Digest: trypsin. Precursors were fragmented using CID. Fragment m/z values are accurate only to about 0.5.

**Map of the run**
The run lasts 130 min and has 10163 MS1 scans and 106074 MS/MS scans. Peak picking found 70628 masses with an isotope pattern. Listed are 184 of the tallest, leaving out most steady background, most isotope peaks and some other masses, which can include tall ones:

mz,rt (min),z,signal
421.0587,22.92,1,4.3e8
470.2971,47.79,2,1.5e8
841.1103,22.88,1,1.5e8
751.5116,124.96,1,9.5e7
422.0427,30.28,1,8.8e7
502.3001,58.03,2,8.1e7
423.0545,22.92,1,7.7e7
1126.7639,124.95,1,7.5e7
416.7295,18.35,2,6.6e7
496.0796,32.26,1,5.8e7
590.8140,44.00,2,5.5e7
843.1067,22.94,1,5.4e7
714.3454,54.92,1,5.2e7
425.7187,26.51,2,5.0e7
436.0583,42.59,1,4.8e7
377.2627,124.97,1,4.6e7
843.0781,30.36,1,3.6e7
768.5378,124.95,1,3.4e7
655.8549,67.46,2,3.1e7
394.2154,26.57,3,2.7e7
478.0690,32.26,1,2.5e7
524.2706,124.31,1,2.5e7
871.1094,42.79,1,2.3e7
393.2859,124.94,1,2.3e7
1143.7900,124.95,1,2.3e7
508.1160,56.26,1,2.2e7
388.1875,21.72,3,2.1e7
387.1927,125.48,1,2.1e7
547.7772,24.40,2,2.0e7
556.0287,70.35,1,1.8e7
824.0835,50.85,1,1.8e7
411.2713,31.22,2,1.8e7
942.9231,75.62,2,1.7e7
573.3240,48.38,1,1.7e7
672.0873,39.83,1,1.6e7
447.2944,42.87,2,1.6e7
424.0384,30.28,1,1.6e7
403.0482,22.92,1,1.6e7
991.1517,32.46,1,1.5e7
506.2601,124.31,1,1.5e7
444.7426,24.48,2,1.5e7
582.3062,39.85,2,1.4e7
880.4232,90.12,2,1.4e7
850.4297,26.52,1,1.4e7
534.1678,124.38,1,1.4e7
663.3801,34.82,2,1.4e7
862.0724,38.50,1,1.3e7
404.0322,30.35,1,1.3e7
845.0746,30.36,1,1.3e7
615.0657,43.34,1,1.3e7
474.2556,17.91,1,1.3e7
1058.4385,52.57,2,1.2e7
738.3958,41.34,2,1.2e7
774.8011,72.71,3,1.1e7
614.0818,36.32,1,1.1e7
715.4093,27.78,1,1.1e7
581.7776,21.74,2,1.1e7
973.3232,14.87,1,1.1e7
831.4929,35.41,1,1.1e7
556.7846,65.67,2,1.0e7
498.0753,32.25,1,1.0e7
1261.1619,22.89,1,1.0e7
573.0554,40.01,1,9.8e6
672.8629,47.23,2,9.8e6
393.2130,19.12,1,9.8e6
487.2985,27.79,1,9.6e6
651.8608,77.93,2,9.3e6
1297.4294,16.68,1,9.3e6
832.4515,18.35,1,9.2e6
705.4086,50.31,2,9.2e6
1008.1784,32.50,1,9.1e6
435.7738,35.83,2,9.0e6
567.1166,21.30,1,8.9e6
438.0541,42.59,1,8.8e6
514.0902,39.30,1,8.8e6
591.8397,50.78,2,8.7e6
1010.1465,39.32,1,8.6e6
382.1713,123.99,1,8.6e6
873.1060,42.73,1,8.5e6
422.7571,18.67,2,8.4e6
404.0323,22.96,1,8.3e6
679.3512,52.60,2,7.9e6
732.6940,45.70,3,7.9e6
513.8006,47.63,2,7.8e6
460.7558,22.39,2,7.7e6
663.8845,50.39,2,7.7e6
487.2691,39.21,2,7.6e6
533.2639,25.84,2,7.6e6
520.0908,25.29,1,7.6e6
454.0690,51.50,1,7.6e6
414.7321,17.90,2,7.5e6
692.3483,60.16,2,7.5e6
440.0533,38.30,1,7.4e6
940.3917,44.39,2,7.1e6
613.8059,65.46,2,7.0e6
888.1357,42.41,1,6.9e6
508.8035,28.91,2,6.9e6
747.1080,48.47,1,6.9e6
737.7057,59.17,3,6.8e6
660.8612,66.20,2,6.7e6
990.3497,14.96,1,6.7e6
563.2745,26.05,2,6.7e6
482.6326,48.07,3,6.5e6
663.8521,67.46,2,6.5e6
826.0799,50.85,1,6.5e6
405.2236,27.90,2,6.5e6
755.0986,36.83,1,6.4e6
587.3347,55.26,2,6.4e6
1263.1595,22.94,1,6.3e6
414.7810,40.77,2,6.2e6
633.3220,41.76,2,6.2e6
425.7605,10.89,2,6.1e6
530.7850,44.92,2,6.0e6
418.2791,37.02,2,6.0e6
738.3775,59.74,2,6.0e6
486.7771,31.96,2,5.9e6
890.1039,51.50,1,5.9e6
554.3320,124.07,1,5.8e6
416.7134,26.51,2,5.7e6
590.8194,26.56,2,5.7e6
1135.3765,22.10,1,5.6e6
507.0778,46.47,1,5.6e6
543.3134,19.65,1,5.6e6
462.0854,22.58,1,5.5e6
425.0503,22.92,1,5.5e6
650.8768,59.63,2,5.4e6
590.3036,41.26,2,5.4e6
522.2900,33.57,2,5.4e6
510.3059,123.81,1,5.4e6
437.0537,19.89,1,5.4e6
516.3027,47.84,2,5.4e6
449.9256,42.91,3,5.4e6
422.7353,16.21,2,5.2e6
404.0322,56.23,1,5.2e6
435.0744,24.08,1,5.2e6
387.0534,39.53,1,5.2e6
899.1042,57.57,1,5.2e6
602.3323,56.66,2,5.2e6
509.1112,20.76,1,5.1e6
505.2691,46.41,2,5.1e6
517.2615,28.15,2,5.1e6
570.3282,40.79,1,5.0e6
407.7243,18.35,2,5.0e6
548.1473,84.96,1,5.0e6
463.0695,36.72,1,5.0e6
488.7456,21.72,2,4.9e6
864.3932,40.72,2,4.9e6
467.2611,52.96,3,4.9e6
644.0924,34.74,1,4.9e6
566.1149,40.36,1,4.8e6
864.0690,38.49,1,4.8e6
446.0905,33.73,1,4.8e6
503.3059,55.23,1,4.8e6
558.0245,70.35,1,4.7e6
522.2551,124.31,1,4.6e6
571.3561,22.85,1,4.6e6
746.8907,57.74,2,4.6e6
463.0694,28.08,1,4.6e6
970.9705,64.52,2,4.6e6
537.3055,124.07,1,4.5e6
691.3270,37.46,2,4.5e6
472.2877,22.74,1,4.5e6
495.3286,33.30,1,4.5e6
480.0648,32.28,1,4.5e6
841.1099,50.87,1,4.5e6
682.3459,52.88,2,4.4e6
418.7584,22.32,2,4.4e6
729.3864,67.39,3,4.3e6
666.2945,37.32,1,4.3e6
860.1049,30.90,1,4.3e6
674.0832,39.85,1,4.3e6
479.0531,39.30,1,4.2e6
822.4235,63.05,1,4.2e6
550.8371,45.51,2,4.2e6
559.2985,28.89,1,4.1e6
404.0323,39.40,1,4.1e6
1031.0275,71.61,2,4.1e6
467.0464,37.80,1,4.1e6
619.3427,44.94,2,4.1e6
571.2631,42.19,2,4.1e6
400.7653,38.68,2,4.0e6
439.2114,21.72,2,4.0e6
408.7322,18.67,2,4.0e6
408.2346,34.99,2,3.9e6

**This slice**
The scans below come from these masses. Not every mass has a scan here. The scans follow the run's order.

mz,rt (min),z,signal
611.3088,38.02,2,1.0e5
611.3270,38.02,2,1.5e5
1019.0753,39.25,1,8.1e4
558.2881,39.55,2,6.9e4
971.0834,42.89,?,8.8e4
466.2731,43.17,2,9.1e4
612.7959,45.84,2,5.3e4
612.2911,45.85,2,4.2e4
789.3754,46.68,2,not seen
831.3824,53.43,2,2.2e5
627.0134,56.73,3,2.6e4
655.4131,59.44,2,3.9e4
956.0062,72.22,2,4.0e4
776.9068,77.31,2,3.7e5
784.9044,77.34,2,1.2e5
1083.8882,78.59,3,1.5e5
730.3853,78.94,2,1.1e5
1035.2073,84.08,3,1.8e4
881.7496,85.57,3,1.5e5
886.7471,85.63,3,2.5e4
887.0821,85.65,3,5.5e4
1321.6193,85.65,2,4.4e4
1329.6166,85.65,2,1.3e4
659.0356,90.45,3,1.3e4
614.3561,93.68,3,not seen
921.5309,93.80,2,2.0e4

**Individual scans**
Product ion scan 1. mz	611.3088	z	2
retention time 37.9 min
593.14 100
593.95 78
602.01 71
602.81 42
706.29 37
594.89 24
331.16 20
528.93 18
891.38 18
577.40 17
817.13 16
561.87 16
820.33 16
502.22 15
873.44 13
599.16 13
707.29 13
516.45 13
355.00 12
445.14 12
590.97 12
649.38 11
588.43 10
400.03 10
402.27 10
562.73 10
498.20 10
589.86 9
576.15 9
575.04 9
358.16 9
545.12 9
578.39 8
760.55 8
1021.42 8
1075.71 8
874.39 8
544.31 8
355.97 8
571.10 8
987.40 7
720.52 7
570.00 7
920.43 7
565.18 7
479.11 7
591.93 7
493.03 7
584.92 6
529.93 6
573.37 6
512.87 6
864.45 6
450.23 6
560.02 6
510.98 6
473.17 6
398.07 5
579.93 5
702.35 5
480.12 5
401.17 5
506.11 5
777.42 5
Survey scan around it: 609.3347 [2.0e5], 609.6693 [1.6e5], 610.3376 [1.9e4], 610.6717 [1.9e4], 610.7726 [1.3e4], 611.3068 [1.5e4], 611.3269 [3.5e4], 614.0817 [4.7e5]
Annotation:
y(3)+	331.16
y(4)+	402.27
y(5)+	473.17
y(6)+	544.31
y(9)+	873.44
y(10)+	987.40
b(4)+	450.23
b(5)+	565.18
b(8)+	820.33
b(9)+	891.38
parent-H2O++	602.01
Proposed peptides:
1. SFNTDLAAAPSK 0.99

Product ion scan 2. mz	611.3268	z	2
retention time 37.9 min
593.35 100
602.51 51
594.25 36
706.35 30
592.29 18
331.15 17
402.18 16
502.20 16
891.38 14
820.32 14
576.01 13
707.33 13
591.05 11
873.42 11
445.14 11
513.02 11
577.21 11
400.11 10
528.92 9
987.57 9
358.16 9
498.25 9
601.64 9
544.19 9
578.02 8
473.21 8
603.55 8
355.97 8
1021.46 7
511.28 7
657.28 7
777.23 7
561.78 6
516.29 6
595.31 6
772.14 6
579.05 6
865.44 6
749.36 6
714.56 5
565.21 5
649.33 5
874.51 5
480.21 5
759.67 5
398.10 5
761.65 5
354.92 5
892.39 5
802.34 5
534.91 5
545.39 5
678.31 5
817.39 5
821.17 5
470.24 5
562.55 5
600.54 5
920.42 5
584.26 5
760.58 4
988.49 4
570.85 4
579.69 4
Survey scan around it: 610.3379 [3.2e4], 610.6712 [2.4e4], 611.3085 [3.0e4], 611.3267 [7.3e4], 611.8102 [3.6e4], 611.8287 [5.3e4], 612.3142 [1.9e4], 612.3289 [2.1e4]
Annotation: none
Proposed peptides: not identified

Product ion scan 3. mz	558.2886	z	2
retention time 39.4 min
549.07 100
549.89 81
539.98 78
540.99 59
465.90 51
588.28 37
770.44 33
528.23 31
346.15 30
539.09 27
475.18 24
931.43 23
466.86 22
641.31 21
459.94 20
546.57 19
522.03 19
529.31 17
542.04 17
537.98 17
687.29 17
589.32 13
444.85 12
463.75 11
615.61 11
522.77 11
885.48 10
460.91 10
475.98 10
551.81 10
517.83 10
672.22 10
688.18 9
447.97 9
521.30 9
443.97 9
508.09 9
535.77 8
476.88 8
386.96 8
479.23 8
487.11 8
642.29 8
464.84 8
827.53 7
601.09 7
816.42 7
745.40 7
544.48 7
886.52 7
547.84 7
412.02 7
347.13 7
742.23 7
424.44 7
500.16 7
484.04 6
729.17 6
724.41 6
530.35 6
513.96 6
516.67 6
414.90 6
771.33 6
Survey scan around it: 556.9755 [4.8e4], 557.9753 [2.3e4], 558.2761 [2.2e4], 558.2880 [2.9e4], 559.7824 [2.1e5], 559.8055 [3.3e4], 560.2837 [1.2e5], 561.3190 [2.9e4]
Annotation:
y(3)+	346.15
y(4)+	475.18
y(5)+	588.28
y(6)+	687.29
y(7)+	816.42
y(8)+	931.43
y(9)++	522.77
b(5)+	528.23
b(6)+	641.31
b(7)+	770.44
parent-H2O++	549.07
y(4)+ isotope	475.98
y(5)+ isotope	589.32
b(6)+ isotope	642.29
y(6)+ isotope	688.18
b(7)+ isotope	771.33
Proposed peptides:
1. AIDEVLEGNR 0.99

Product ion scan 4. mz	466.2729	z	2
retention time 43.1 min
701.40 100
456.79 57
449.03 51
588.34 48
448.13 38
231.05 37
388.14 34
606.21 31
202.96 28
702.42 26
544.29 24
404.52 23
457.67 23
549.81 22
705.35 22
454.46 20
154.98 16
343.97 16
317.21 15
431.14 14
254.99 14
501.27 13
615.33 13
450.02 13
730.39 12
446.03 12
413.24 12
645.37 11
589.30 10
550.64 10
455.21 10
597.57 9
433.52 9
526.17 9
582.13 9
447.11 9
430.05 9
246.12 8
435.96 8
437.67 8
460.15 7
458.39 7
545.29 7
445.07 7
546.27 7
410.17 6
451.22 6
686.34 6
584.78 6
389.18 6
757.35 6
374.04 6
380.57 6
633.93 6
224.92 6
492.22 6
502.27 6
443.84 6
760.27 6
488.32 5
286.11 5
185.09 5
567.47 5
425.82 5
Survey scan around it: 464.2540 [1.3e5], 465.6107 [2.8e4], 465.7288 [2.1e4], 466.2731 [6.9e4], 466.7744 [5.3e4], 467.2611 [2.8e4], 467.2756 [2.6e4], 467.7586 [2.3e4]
Annotation:
y(2)+	246.12
y(3)+	317.21
y(4)+	388.14
y(5)+	501.27
y(6)+	588.34
y(7)+	701.40
b(2)+	231.05
b(4)+	431.14
b(5)+	544.29
b(6)+	615.33
b(7)+	686.34
b(8)+	757.35
b(4)-H2O+	413.24
b(5)-H2O+	526.17
parent-H2O++	456.79
y(4)+ isotope	389.18
y(5)+ isotope	502.27
b(5)+ isotope	545.29
y(6)+ isotope	589.30
y(7)+ isotope	702.42
Proposed peptides:
1. VMISLAAAR 0.99

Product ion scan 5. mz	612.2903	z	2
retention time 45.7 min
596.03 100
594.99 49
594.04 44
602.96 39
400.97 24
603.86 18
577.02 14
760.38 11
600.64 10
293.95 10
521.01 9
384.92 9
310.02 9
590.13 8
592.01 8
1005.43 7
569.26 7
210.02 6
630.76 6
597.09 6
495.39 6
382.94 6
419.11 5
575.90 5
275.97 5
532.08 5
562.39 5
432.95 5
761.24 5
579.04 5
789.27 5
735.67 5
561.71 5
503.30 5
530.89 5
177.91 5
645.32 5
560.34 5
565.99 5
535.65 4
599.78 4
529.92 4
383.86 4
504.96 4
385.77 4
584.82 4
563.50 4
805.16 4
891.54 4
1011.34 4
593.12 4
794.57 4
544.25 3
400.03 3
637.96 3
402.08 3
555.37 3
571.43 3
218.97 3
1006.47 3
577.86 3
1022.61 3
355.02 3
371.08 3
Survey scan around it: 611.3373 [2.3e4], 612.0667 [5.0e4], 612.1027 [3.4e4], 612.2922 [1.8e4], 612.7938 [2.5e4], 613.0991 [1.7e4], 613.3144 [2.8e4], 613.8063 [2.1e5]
Annotation:
y(4)+	419.11
y(6)+	645.32
y(7)+	760.38
y(8)+	891.54
y(9)+	1005.43
b(2)+	218.97
b(5)+	579.04
b(7)+	805.16
y(4)-H2O+	400.97
parent-H2O++	602.96
y(7)+ isotope	761.24
y(9)+ isotope	1006.47
Proposed peptides:
1. MSNMDLLTGNK 0.65
2. another sequence or form 0.35

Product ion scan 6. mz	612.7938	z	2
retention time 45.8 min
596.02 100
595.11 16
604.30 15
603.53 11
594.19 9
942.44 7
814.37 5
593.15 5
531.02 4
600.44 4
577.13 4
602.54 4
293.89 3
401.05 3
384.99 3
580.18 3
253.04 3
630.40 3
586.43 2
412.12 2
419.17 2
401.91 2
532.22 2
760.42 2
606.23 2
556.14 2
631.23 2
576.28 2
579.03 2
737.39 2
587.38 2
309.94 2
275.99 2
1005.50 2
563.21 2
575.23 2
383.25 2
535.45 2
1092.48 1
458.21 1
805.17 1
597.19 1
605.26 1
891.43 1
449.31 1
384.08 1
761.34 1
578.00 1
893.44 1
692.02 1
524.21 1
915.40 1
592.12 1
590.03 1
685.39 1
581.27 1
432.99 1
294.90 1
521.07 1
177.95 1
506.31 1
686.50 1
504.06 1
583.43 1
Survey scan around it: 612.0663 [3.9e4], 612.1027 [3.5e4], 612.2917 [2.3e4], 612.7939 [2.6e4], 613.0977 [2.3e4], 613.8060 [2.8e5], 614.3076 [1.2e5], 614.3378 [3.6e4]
Annotation:
y(4)+	419.17
y(7)+	760.42
y(4)-H2O+	401.05
parent-H2O++	603.53
Proposed peptides:
1. MSNMDLLTGNK at M+1 0.85
2. another sequence or form 0.15

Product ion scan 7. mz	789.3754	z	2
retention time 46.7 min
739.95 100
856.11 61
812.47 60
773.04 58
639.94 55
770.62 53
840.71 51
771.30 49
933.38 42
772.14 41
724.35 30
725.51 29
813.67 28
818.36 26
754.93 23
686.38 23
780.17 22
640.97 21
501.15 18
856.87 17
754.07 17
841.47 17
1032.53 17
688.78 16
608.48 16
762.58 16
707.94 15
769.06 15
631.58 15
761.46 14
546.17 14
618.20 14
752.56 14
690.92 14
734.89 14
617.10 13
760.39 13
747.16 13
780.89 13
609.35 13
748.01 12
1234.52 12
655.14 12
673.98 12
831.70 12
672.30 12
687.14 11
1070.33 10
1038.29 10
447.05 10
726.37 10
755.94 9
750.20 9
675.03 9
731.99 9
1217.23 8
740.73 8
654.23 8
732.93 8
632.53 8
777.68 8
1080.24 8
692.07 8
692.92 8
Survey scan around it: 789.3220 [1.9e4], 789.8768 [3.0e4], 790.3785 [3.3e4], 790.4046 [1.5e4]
Annotation:
y(5)+	618.20
y(6)+	747.16
y(7)+	818.36
y(8)+	933.38
y(9)+	1032.53
y(11)+	1234.52
y(13)++	739.95
b(5)+	546.17
b(7)+	760.39
Proposed peptides:
1. VPFSDVDAEEVQSR 0.99

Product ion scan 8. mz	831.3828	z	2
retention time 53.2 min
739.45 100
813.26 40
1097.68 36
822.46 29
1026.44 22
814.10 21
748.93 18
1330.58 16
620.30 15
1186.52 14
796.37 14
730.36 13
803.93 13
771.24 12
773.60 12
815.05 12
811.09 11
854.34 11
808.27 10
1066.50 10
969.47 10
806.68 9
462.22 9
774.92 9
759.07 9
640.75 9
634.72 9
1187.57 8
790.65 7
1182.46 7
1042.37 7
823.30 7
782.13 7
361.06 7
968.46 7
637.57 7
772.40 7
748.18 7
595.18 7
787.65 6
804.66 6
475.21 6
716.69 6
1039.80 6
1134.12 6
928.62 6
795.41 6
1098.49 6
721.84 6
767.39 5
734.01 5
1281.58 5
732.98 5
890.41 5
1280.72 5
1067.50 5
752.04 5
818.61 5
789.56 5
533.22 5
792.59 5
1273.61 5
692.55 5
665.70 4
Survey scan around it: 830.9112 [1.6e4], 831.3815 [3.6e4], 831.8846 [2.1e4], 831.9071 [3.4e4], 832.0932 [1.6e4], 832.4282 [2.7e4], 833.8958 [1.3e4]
Annotation:
y(4)+	462.22
y(5)+	533.22
y(6)+	620.30
y(7)+	767.39
y(8)+	854.34
y(9)+	969.47
y(10)+	1026.44
y(11)+	1186.52
y(13)+	1330.58
y(14)++	739.45
y(15)++	774.92
b(8)+	808.27
b(10)+	1042.37
y(14)-H2O++	730.36
b(12)-H2O+	1182.46
parent-H2O++	822.46
y(11)+ isotope	1187.57
Proposed peptides:
1. LAFGSC[Carbamidomethyl]GDSFSATSVR 0.99

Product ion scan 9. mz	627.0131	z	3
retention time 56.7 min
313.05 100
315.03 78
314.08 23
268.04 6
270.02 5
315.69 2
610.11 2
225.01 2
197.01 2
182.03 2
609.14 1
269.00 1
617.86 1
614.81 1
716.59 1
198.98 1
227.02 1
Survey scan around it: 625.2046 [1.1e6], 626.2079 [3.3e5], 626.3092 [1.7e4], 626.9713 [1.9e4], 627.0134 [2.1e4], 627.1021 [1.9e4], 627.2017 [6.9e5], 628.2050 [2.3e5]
Annotation: none
Proposed peptides: no confident match

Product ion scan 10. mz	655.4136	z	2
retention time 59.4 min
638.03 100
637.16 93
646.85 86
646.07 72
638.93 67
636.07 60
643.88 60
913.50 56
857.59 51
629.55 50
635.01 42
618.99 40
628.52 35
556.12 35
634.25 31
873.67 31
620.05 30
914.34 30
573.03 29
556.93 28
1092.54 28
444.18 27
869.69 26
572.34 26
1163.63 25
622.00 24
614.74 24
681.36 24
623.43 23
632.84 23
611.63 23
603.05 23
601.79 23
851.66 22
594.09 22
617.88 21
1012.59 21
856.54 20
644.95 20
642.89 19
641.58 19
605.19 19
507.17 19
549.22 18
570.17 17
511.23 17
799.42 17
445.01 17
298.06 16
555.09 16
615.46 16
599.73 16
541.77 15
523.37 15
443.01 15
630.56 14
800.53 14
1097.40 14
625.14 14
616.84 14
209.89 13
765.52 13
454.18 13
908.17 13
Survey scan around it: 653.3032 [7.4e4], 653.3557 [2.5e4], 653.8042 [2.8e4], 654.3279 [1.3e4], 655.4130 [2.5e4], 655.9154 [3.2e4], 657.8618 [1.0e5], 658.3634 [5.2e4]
Annotation:
y(4)+	444.18
y(6)+	572.34
y(7)+	629.55
y(9)+	799.42
y(10)+	856.54
y(11)+	913.50
y(12)+	1012.59
y(13)++	556.12
b(3)+	298.06
b(5)+	454.18
b(6)+	511.23
b(8)+	681.36
b(13)+	1092.54
b(14)+	1163.63
parent-H2O++	646.07
y(7)+ isotope	630.56
y(11)+ isotope	914.34
Proposed peptides:
1. VVVVGGGIGGALLAK 0.99

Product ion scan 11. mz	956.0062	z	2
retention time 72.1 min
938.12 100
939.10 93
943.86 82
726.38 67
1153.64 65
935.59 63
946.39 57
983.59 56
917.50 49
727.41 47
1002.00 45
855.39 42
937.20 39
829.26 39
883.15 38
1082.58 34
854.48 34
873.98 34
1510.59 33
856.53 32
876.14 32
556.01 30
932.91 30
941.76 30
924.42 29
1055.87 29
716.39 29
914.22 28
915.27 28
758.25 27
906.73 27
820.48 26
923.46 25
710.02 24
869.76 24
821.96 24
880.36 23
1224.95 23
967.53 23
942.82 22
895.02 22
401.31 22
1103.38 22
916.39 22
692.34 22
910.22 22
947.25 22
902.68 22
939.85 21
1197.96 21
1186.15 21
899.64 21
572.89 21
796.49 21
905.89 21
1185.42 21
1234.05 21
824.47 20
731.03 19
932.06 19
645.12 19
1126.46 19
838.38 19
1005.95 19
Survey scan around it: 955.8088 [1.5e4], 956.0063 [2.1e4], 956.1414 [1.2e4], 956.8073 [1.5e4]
Annotation:
y(3)+	401.31
y(6)+	726.38
y(7)+	855.39
y(8)+	983.59
y(9)+	1082.58
y(10)+	1153.64
y(14)++	820.48
y(16)++	899.64
b(6)+	645.12
b(7)+	758.25
b(8)+	829.26
b(11)+	1185.42
b(14)+	1510.59
y(7)-NH3+	838.38
Proposed peptides:
1. [Acetyl]-ASADEEIAVKEPLDLIR 0.99

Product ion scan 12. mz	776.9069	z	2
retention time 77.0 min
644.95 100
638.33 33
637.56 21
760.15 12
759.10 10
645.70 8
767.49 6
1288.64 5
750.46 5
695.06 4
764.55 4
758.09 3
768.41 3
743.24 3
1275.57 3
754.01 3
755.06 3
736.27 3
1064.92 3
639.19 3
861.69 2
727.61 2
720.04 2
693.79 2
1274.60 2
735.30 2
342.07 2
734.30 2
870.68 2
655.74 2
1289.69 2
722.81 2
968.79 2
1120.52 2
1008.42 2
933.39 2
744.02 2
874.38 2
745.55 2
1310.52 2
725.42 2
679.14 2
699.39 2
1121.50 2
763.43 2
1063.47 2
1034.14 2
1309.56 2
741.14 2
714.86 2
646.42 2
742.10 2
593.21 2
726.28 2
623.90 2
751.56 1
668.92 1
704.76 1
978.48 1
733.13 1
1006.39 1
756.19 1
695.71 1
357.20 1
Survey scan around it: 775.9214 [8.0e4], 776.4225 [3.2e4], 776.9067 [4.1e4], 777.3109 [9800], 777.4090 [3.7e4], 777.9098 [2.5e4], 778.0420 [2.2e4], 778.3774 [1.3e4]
Annotation:
y(10)+	1120.52
y(12)+	1288.64
y(12)++	644.95
b(6)+	637.56
y(7)-H2O+	767.49
b(7)-H2O+	750.46
b(7)-H2O+ isotope	751.56
y(10)+ isotope	1121.50
y(12)+ isotope	1289.69
Proposed peptides:
1. TYPAGFMDIISIPK 0.99

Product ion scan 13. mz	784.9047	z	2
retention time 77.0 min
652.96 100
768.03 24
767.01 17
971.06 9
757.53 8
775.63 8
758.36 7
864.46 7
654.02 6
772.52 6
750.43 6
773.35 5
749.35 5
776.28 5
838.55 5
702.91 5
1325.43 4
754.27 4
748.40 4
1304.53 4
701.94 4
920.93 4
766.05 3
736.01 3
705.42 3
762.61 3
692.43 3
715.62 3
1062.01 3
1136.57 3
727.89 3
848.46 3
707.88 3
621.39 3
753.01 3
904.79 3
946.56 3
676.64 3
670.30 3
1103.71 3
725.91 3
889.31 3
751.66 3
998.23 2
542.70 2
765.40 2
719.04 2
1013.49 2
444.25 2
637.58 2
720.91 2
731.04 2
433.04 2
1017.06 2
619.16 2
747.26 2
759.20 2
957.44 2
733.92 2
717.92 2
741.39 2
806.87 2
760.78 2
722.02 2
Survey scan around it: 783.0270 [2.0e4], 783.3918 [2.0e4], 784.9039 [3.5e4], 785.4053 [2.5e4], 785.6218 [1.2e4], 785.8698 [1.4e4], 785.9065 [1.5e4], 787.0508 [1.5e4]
Annotation:
y(4)+	444.25
y(6)+	670.30
y(10)+	1136.57
y(12)++	652.96
Proposed peptides:
1. TYPAGFM[Oxidation]DIISIPK 0.99

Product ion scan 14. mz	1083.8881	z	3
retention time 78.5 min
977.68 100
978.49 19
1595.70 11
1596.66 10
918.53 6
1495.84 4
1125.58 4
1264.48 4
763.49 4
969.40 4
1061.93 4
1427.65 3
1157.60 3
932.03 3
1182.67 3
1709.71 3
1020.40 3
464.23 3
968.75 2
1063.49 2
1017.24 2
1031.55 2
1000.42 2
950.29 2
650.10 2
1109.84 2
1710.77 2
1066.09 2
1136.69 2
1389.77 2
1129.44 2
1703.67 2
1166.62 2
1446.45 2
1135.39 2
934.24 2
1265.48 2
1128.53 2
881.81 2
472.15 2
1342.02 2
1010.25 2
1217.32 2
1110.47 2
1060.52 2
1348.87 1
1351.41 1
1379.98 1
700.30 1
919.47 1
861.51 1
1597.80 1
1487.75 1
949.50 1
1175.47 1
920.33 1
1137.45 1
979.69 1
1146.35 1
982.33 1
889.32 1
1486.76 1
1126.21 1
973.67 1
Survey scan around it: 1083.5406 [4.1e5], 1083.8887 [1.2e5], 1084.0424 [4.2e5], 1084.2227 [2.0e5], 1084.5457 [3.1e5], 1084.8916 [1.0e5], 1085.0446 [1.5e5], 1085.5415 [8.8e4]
Annotation:
y(8)+	918.53
y(9)+	1031.55
y(19)++	1061.93
y(20)++	1125.58
b(10)+	1000.42
b(21)++	1109.84
b(28)++	1495.84
b(22)-H2O++	1157.60
y(8)+ isotope	919.47
Proposed peptides:
1. GQDATGEEVIKPYTPTTLDSDLGNFQLVIK 0.90

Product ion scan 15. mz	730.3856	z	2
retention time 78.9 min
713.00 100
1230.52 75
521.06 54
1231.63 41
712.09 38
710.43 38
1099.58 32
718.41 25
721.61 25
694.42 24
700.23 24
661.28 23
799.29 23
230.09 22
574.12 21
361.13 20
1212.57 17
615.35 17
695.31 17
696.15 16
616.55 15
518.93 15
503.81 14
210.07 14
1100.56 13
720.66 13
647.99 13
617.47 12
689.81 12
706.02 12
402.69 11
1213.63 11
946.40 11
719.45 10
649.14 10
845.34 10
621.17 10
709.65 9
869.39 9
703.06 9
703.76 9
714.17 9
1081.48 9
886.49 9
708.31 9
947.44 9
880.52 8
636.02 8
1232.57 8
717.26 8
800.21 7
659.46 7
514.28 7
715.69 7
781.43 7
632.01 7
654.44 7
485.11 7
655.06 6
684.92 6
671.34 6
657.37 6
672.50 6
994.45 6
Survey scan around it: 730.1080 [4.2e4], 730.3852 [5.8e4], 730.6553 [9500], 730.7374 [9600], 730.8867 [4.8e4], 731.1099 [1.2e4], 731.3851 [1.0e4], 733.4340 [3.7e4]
Annotation:
y(2)+	230.09
y(3)+	361.13
y(6)+	574.12
y(7)+	661.28
y(9)+	845.34
y(10)+	946.40
b(5)+	514.28
b(6)+	615.35
b(9)+	886.49
b(12)+	1099.58
b(13)+	1230.52
b(7)-H2O+	710.43
b(8)-H2O+	781.43
b(13)-H2O+	1212.57
parent-H2O++	721.61
b(12)+ isotope	1100.56
b(13)-H2O+ isotope	1213.63
b(13)+ isotope	1231.63
Proposed peptides:
1. LLGMVTIASGGVMPN 0.90

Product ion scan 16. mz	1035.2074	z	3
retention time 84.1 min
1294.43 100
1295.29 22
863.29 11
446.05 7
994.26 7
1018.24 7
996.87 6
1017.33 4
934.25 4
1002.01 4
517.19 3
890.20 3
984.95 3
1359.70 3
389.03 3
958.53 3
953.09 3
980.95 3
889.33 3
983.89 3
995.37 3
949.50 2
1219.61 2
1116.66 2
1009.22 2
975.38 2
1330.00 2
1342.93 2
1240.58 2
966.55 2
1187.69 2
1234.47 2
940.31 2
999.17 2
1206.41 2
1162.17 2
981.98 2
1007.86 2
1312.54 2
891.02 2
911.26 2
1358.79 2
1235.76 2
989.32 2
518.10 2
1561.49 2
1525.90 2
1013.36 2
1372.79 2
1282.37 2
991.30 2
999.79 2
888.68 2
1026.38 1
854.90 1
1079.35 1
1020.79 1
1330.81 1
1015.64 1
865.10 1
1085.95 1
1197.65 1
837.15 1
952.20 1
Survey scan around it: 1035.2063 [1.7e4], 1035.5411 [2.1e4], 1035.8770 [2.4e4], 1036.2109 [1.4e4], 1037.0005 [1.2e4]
Annotation:
y(10)+	1116.66
y(17)++	958.53
y(24)++	1294.43
y(24)+++	863.29
y(25)++	1330.00
b(4)+	389.03
b(5)+	446.05
b(6)+	517.19
y(17)-H2O++	949.50
Proposed peptides:
1. [Acetyl]-AM[Oxidation]AGGAPPAPLPVVGHQFC[Carbamidomethyl]APYVVPLTVTK 0.60
2. another sequence or form 0.40

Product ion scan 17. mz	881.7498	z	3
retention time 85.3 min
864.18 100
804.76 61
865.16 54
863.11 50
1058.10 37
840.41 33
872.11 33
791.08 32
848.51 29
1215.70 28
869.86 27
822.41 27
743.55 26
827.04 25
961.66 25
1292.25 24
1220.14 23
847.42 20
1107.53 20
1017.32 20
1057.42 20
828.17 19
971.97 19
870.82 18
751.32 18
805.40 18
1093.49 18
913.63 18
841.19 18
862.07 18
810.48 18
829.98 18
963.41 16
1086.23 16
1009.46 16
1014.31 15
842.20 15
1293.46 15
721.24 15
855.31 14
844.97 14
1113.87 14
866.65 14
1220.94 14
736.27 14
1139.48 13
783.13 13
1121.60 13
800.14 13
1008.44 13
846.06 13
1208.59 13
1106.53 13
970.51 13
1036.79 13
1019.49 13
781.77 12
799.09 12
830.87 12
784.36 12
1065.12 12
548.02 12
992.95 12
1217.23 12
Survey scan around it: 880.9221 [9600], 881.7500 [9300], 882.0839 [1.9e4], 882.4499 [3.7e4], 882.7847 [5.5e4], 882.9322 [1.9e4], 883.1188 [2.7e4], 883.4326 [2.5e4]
Annotation:
y(7)+	721.24
y(8)+	822.41
y(9)+	1008.44
y(10)+	1139.48
y(18)++	1036.79
y(19)++	1093.49
y(21)++	1215.70
b(16)++	961.66
b(21)++	1220.14
y(8)-NH3+	805.40
Proposed peptides:
1. LVPFNPEYLDESVMWTESSDVGK at M+1 0.85
2. another sequence or form 0.15

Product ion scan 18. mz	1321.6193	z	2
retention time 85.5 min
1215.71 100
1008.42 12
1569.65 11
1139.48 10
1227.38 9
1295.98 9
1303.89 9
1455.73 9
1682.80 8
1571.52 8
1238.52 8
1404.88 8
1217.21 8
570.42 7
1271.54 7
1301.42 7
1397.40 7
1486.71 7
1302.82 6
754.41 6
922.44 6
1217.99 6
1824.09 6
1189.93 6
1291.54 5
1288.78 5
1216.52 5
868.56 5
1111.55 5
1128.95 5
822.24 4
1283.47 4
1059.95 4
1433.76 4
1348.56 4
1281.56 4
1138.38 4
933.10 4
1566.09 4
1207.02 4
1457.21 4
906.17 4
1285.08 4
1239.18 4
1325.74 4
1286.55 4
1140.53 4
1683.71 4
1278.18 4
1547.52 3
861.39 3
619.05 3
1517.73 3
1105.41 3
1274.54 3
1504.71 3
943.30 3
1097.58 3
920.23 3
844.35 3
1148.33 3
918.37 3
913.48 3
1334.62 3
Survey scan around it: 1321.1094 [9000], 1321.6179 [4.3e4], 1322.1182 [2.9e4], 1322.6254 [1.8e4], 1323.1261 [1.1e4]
Annotation:
y(8)+	822.24
y(9)+	1008.42
y(10)+	1139.48
y(11)+	1238.52
y(14)+	1569.65
y(15)+	1682.80
y(21)++	1215.71
b(13)-NH3+	1486.71
y(10)+ isotope	1140.53
y(15)+ isotope	1683.71
Proposed peptides:
1. LVPFNPEYLDESVMWTESSDVGK 0.90

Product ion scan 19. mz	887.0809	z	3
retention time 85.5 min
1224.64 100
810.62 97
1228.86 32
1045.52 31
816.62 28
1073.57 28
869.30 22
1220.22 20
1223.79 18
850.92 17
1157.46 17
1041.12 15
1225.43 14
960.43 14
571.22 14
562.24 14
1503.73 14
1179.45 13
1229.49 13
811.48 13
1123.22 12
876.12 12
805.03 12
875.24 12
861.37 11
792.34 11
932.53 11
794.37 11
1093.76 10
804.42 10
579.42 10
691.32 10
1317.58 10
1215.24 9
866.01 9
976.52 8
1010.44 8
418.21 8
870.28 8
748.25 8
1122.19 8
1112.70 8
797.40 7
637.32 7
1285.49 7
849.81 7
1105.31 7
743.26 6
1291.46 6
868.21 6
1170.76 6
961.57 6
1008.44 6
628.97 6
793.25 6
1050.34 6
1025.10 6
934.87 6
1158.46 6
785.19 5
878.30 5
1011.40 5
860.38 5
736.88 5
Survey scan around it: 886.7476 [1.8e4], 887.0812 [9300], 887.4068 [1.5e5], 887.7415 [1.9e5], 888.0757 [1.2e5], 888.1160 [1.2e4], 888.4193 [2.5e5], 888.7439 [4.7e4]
Annotation:
y(4)+	418.21
y(9)+	1008.44
y(15)++	849.81
y(21)++	1223.79
b(5)+	571.22
b(7)+	797.40
b(8)+	960.43
b(9)+	1073.57
b(11)+	1317.58
b(13)+	1503.73
y(8)-H2O+	804.42
b(13)-H2O++	743.26
b(17)-H2O++	1025.10
a(8)+	932.53
a(9)+	1045.52
b(8)+ isotope	961.57
Proposed peptides:
1. LVPFNPEYLDESVM[Oxidation]WTESSDVGK at M+1 0.90

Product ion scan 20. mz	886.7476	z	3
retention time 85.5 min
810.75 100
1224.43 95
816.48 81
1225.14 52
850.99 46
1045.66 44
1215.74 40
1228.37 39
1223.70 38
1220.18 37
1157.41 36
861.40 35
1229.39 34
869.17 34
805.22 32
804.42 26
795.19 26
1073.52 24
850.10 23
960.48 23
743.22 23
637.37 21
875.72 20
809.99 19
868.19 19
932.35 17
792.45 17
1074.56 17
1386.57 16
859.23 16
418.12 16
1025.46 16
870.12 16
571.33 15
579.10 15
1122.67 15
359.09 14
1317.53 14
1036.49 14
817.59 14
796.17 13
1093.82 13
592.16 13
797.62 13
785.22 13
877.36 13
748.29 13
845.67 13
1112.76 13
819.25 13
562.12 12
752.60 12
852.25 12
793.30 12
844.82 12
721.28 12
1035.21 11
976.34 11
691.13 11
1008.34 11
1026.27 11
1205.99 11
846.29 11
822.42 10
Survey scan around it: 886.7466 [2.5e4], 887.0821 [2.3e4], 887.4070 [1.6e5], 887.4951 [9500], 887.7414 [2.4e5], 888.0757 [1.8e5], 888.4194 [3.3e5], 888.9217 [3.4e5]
Relative to scan 18, this peptide measures about 16.00 Da heavier. Recurring here: that scan's y(8)+ and y(9)+. Shifted by that mass, divided by the ion's charge: scan 18's y(21)++ to 1223.70.
Annotation:
y(4)+	418.12
y(6)+	592.16
y(7)+	721.28
y(8)+	822.42
y(9)+	1008.34
y(15)++	850.10
y(21)++	1223.70
b(5)+	571.33
b(7)+	797.62
b(8)+	960.48
b(9)+	1073.52
b(11)+	1317.53
b(13)++	752.60
b(21)++	1228.37
y(8)-H2O+	804.42
b(9)+ isotope	1074.56
Proposed peptides:
1. LVPFNPEYLDESVM[Oxidation]WTESSDVGK 0.99

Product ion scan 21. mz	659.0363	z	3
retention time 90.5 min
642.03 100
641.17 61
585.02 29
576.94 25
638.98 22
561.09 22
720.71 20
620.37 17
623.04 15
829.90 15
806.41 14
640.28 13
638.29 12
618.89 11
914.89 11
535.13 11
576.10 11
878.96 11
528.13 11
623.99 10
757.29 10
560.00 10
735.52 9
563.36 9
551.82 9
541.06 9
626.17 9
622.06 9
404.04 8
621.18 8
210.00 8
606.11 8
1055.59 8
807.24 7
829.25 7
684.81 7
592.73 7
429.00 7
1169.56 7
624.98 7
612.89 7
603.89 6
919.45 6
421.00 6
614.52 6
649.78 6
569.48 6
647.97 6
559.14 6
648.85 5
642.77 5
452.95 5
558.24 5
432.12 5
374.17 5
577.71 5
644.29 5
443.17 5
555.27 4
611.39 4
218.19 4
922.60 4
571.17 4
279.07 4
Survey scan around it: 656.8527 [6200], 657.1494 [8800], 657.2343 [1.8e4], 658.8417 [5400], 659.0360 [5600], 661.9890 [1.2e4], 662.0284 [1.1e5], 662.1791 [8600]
Annotation:
y(2)+	218.19
y(5)+	535.13
y(7)+	735.52
y(8)+	806.41
y(8)++	404.04
y(9)+	919.45
b(11)+	1055.59
b(11)++	528.13
b(12)++	585.02
b(13)++	620.37
b(14)++	684.81
b(15)++	720.71
b(17)++	829.90
b(18)++	878.96
b(19)++	914.89
b(12)-H2O++	576.10
b(13)-H2O++	611.39
y(8)+ isotope	807.24
Proposed peptides:
1. IGGTVLEATNVLAEAFAVAK at M+1 0.90

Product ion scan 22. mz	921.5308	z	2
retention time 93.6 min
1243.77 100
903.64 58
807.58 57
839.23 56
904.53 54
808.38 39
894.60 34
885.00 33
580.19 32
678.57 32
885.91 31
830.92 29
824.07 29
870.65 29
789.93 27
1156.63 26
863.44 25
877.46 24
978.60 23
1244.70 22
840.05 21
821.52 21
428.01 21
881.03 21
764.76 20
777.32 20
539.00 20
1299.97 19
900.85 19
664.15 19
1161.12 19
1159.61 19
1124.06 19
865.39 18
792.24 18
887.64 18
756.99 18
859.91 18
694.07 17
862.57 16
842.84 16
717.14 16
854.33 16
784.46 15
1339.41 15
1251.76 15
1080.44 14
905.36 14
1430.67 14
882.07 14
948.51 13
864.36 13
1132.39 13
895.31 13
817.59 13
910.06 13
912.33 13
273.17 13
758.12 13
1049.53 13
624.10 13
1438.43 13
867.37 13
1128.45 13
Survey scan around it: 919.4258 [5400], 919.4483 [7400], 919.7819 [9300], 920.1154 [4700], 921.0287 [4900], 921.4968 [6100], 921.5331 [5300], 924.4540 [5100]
Annotation:
y(6)+	792.24
y(7)+	863.44
y(11)+	1243.77
b(11)+	978.60
b(12)+	1049.53
b(7)-H2O+	580.19
parent-H2O++	912.33
y(7)+ isotope	864.36
y(11)+ isotope	1244.70
Proposed peptides:
1. IIVSGGAPLAVAVEEFLR at M+1 0.60
2. another sequence or form 0.40

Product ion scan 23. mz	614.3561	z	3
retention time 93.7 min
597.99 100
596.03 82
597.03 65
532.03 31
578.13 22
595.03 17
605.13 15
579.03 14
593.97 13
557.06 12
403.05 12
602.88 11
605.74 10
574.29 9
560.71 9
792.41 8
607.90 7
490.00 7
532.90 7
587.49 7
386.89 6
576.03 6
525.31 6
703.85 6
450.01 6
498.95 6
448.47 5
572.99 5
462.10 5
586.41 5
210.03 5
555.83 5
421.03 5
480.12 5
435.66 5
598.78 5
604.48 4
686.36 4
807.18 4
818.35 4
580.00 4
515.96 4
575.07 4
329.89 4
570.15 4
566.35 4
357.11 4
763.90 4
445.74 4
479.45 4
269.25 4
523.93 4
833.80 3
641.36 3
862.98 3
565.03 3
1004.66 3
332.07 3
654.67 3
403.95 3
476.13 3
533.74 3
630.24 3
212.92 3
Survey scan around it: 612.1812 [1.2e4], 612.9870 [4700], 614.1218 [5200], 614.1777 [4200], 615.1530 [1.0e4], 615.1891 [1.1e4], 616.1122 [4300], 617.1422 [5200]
Annotation:
y(6)+	792.41
y(10)++	574.29
y(13)++	686.36
Proposed peptides:
1. IIVSGGAPLAVAVEEFLR 0.90

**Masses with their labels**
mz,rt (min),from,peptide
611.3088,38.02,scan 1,SFNTDLAAAPSK
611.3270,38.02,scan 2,unlabelled
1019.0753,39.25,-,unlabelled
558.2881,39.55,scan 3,AIDEVLEGNR
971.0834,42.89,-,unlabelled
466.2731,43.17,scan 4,VMISLAAAR
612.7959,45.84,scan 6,MSNMDLLTGNK at M+1
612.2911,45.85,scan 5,MSNMDLLTGNK (uncertain)
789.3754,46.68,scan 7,VPFSDVDAEEVQSR
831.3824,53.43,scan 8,LAFGSC[Carbamidomethyl]GDSFSATSVR
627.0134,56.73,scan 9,unlabelled
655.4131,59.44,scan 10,VVVVGGGIGGALLAK
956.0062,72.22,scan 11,[Acetyl]-ASADEEIAVKEPLDLIR
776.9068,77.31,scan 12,TYPAGFMDIISIPK
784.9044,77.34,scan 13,TYPAGFM[Oxidation]DIISIPK
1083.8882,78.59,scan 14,GQDATGEEVIKPYTPTTLDSDLGNFQLVIK
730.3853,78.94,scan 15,LLGMVTIASGGVMPN
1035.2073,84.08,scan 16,[Acetyl]-AM[Oxidation]AGGAPPAPLPVVGHQFC[Carbamidomethyl]APYVVPLTVTK (uncertain)
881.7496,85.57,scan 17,LVPFNPEYLDESVMWTESSDVGK at M+1
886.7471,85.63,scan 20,LVPFNPEYLDESVM[Oxidation]WTESSDVGK
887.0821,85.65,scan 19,LVPFNPEYLDESVM[Oxidation]WTESSDVGK at M+1
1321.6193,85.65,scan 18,LVPFNPEYLDESVMWTESSDVGK
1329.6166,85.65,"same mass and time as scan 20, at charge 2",LVPFNPEYLDESVM[Oxidation]WTESSDVGK
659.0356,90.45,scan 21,IGGTVLEATNVLAEAFAVAK at M+1
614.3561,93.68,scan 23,IIVSGGAPLAVAVEEFLR
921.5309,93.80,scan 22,IIVSGGAPLAVAVEEFLR at M+1 (uncertain)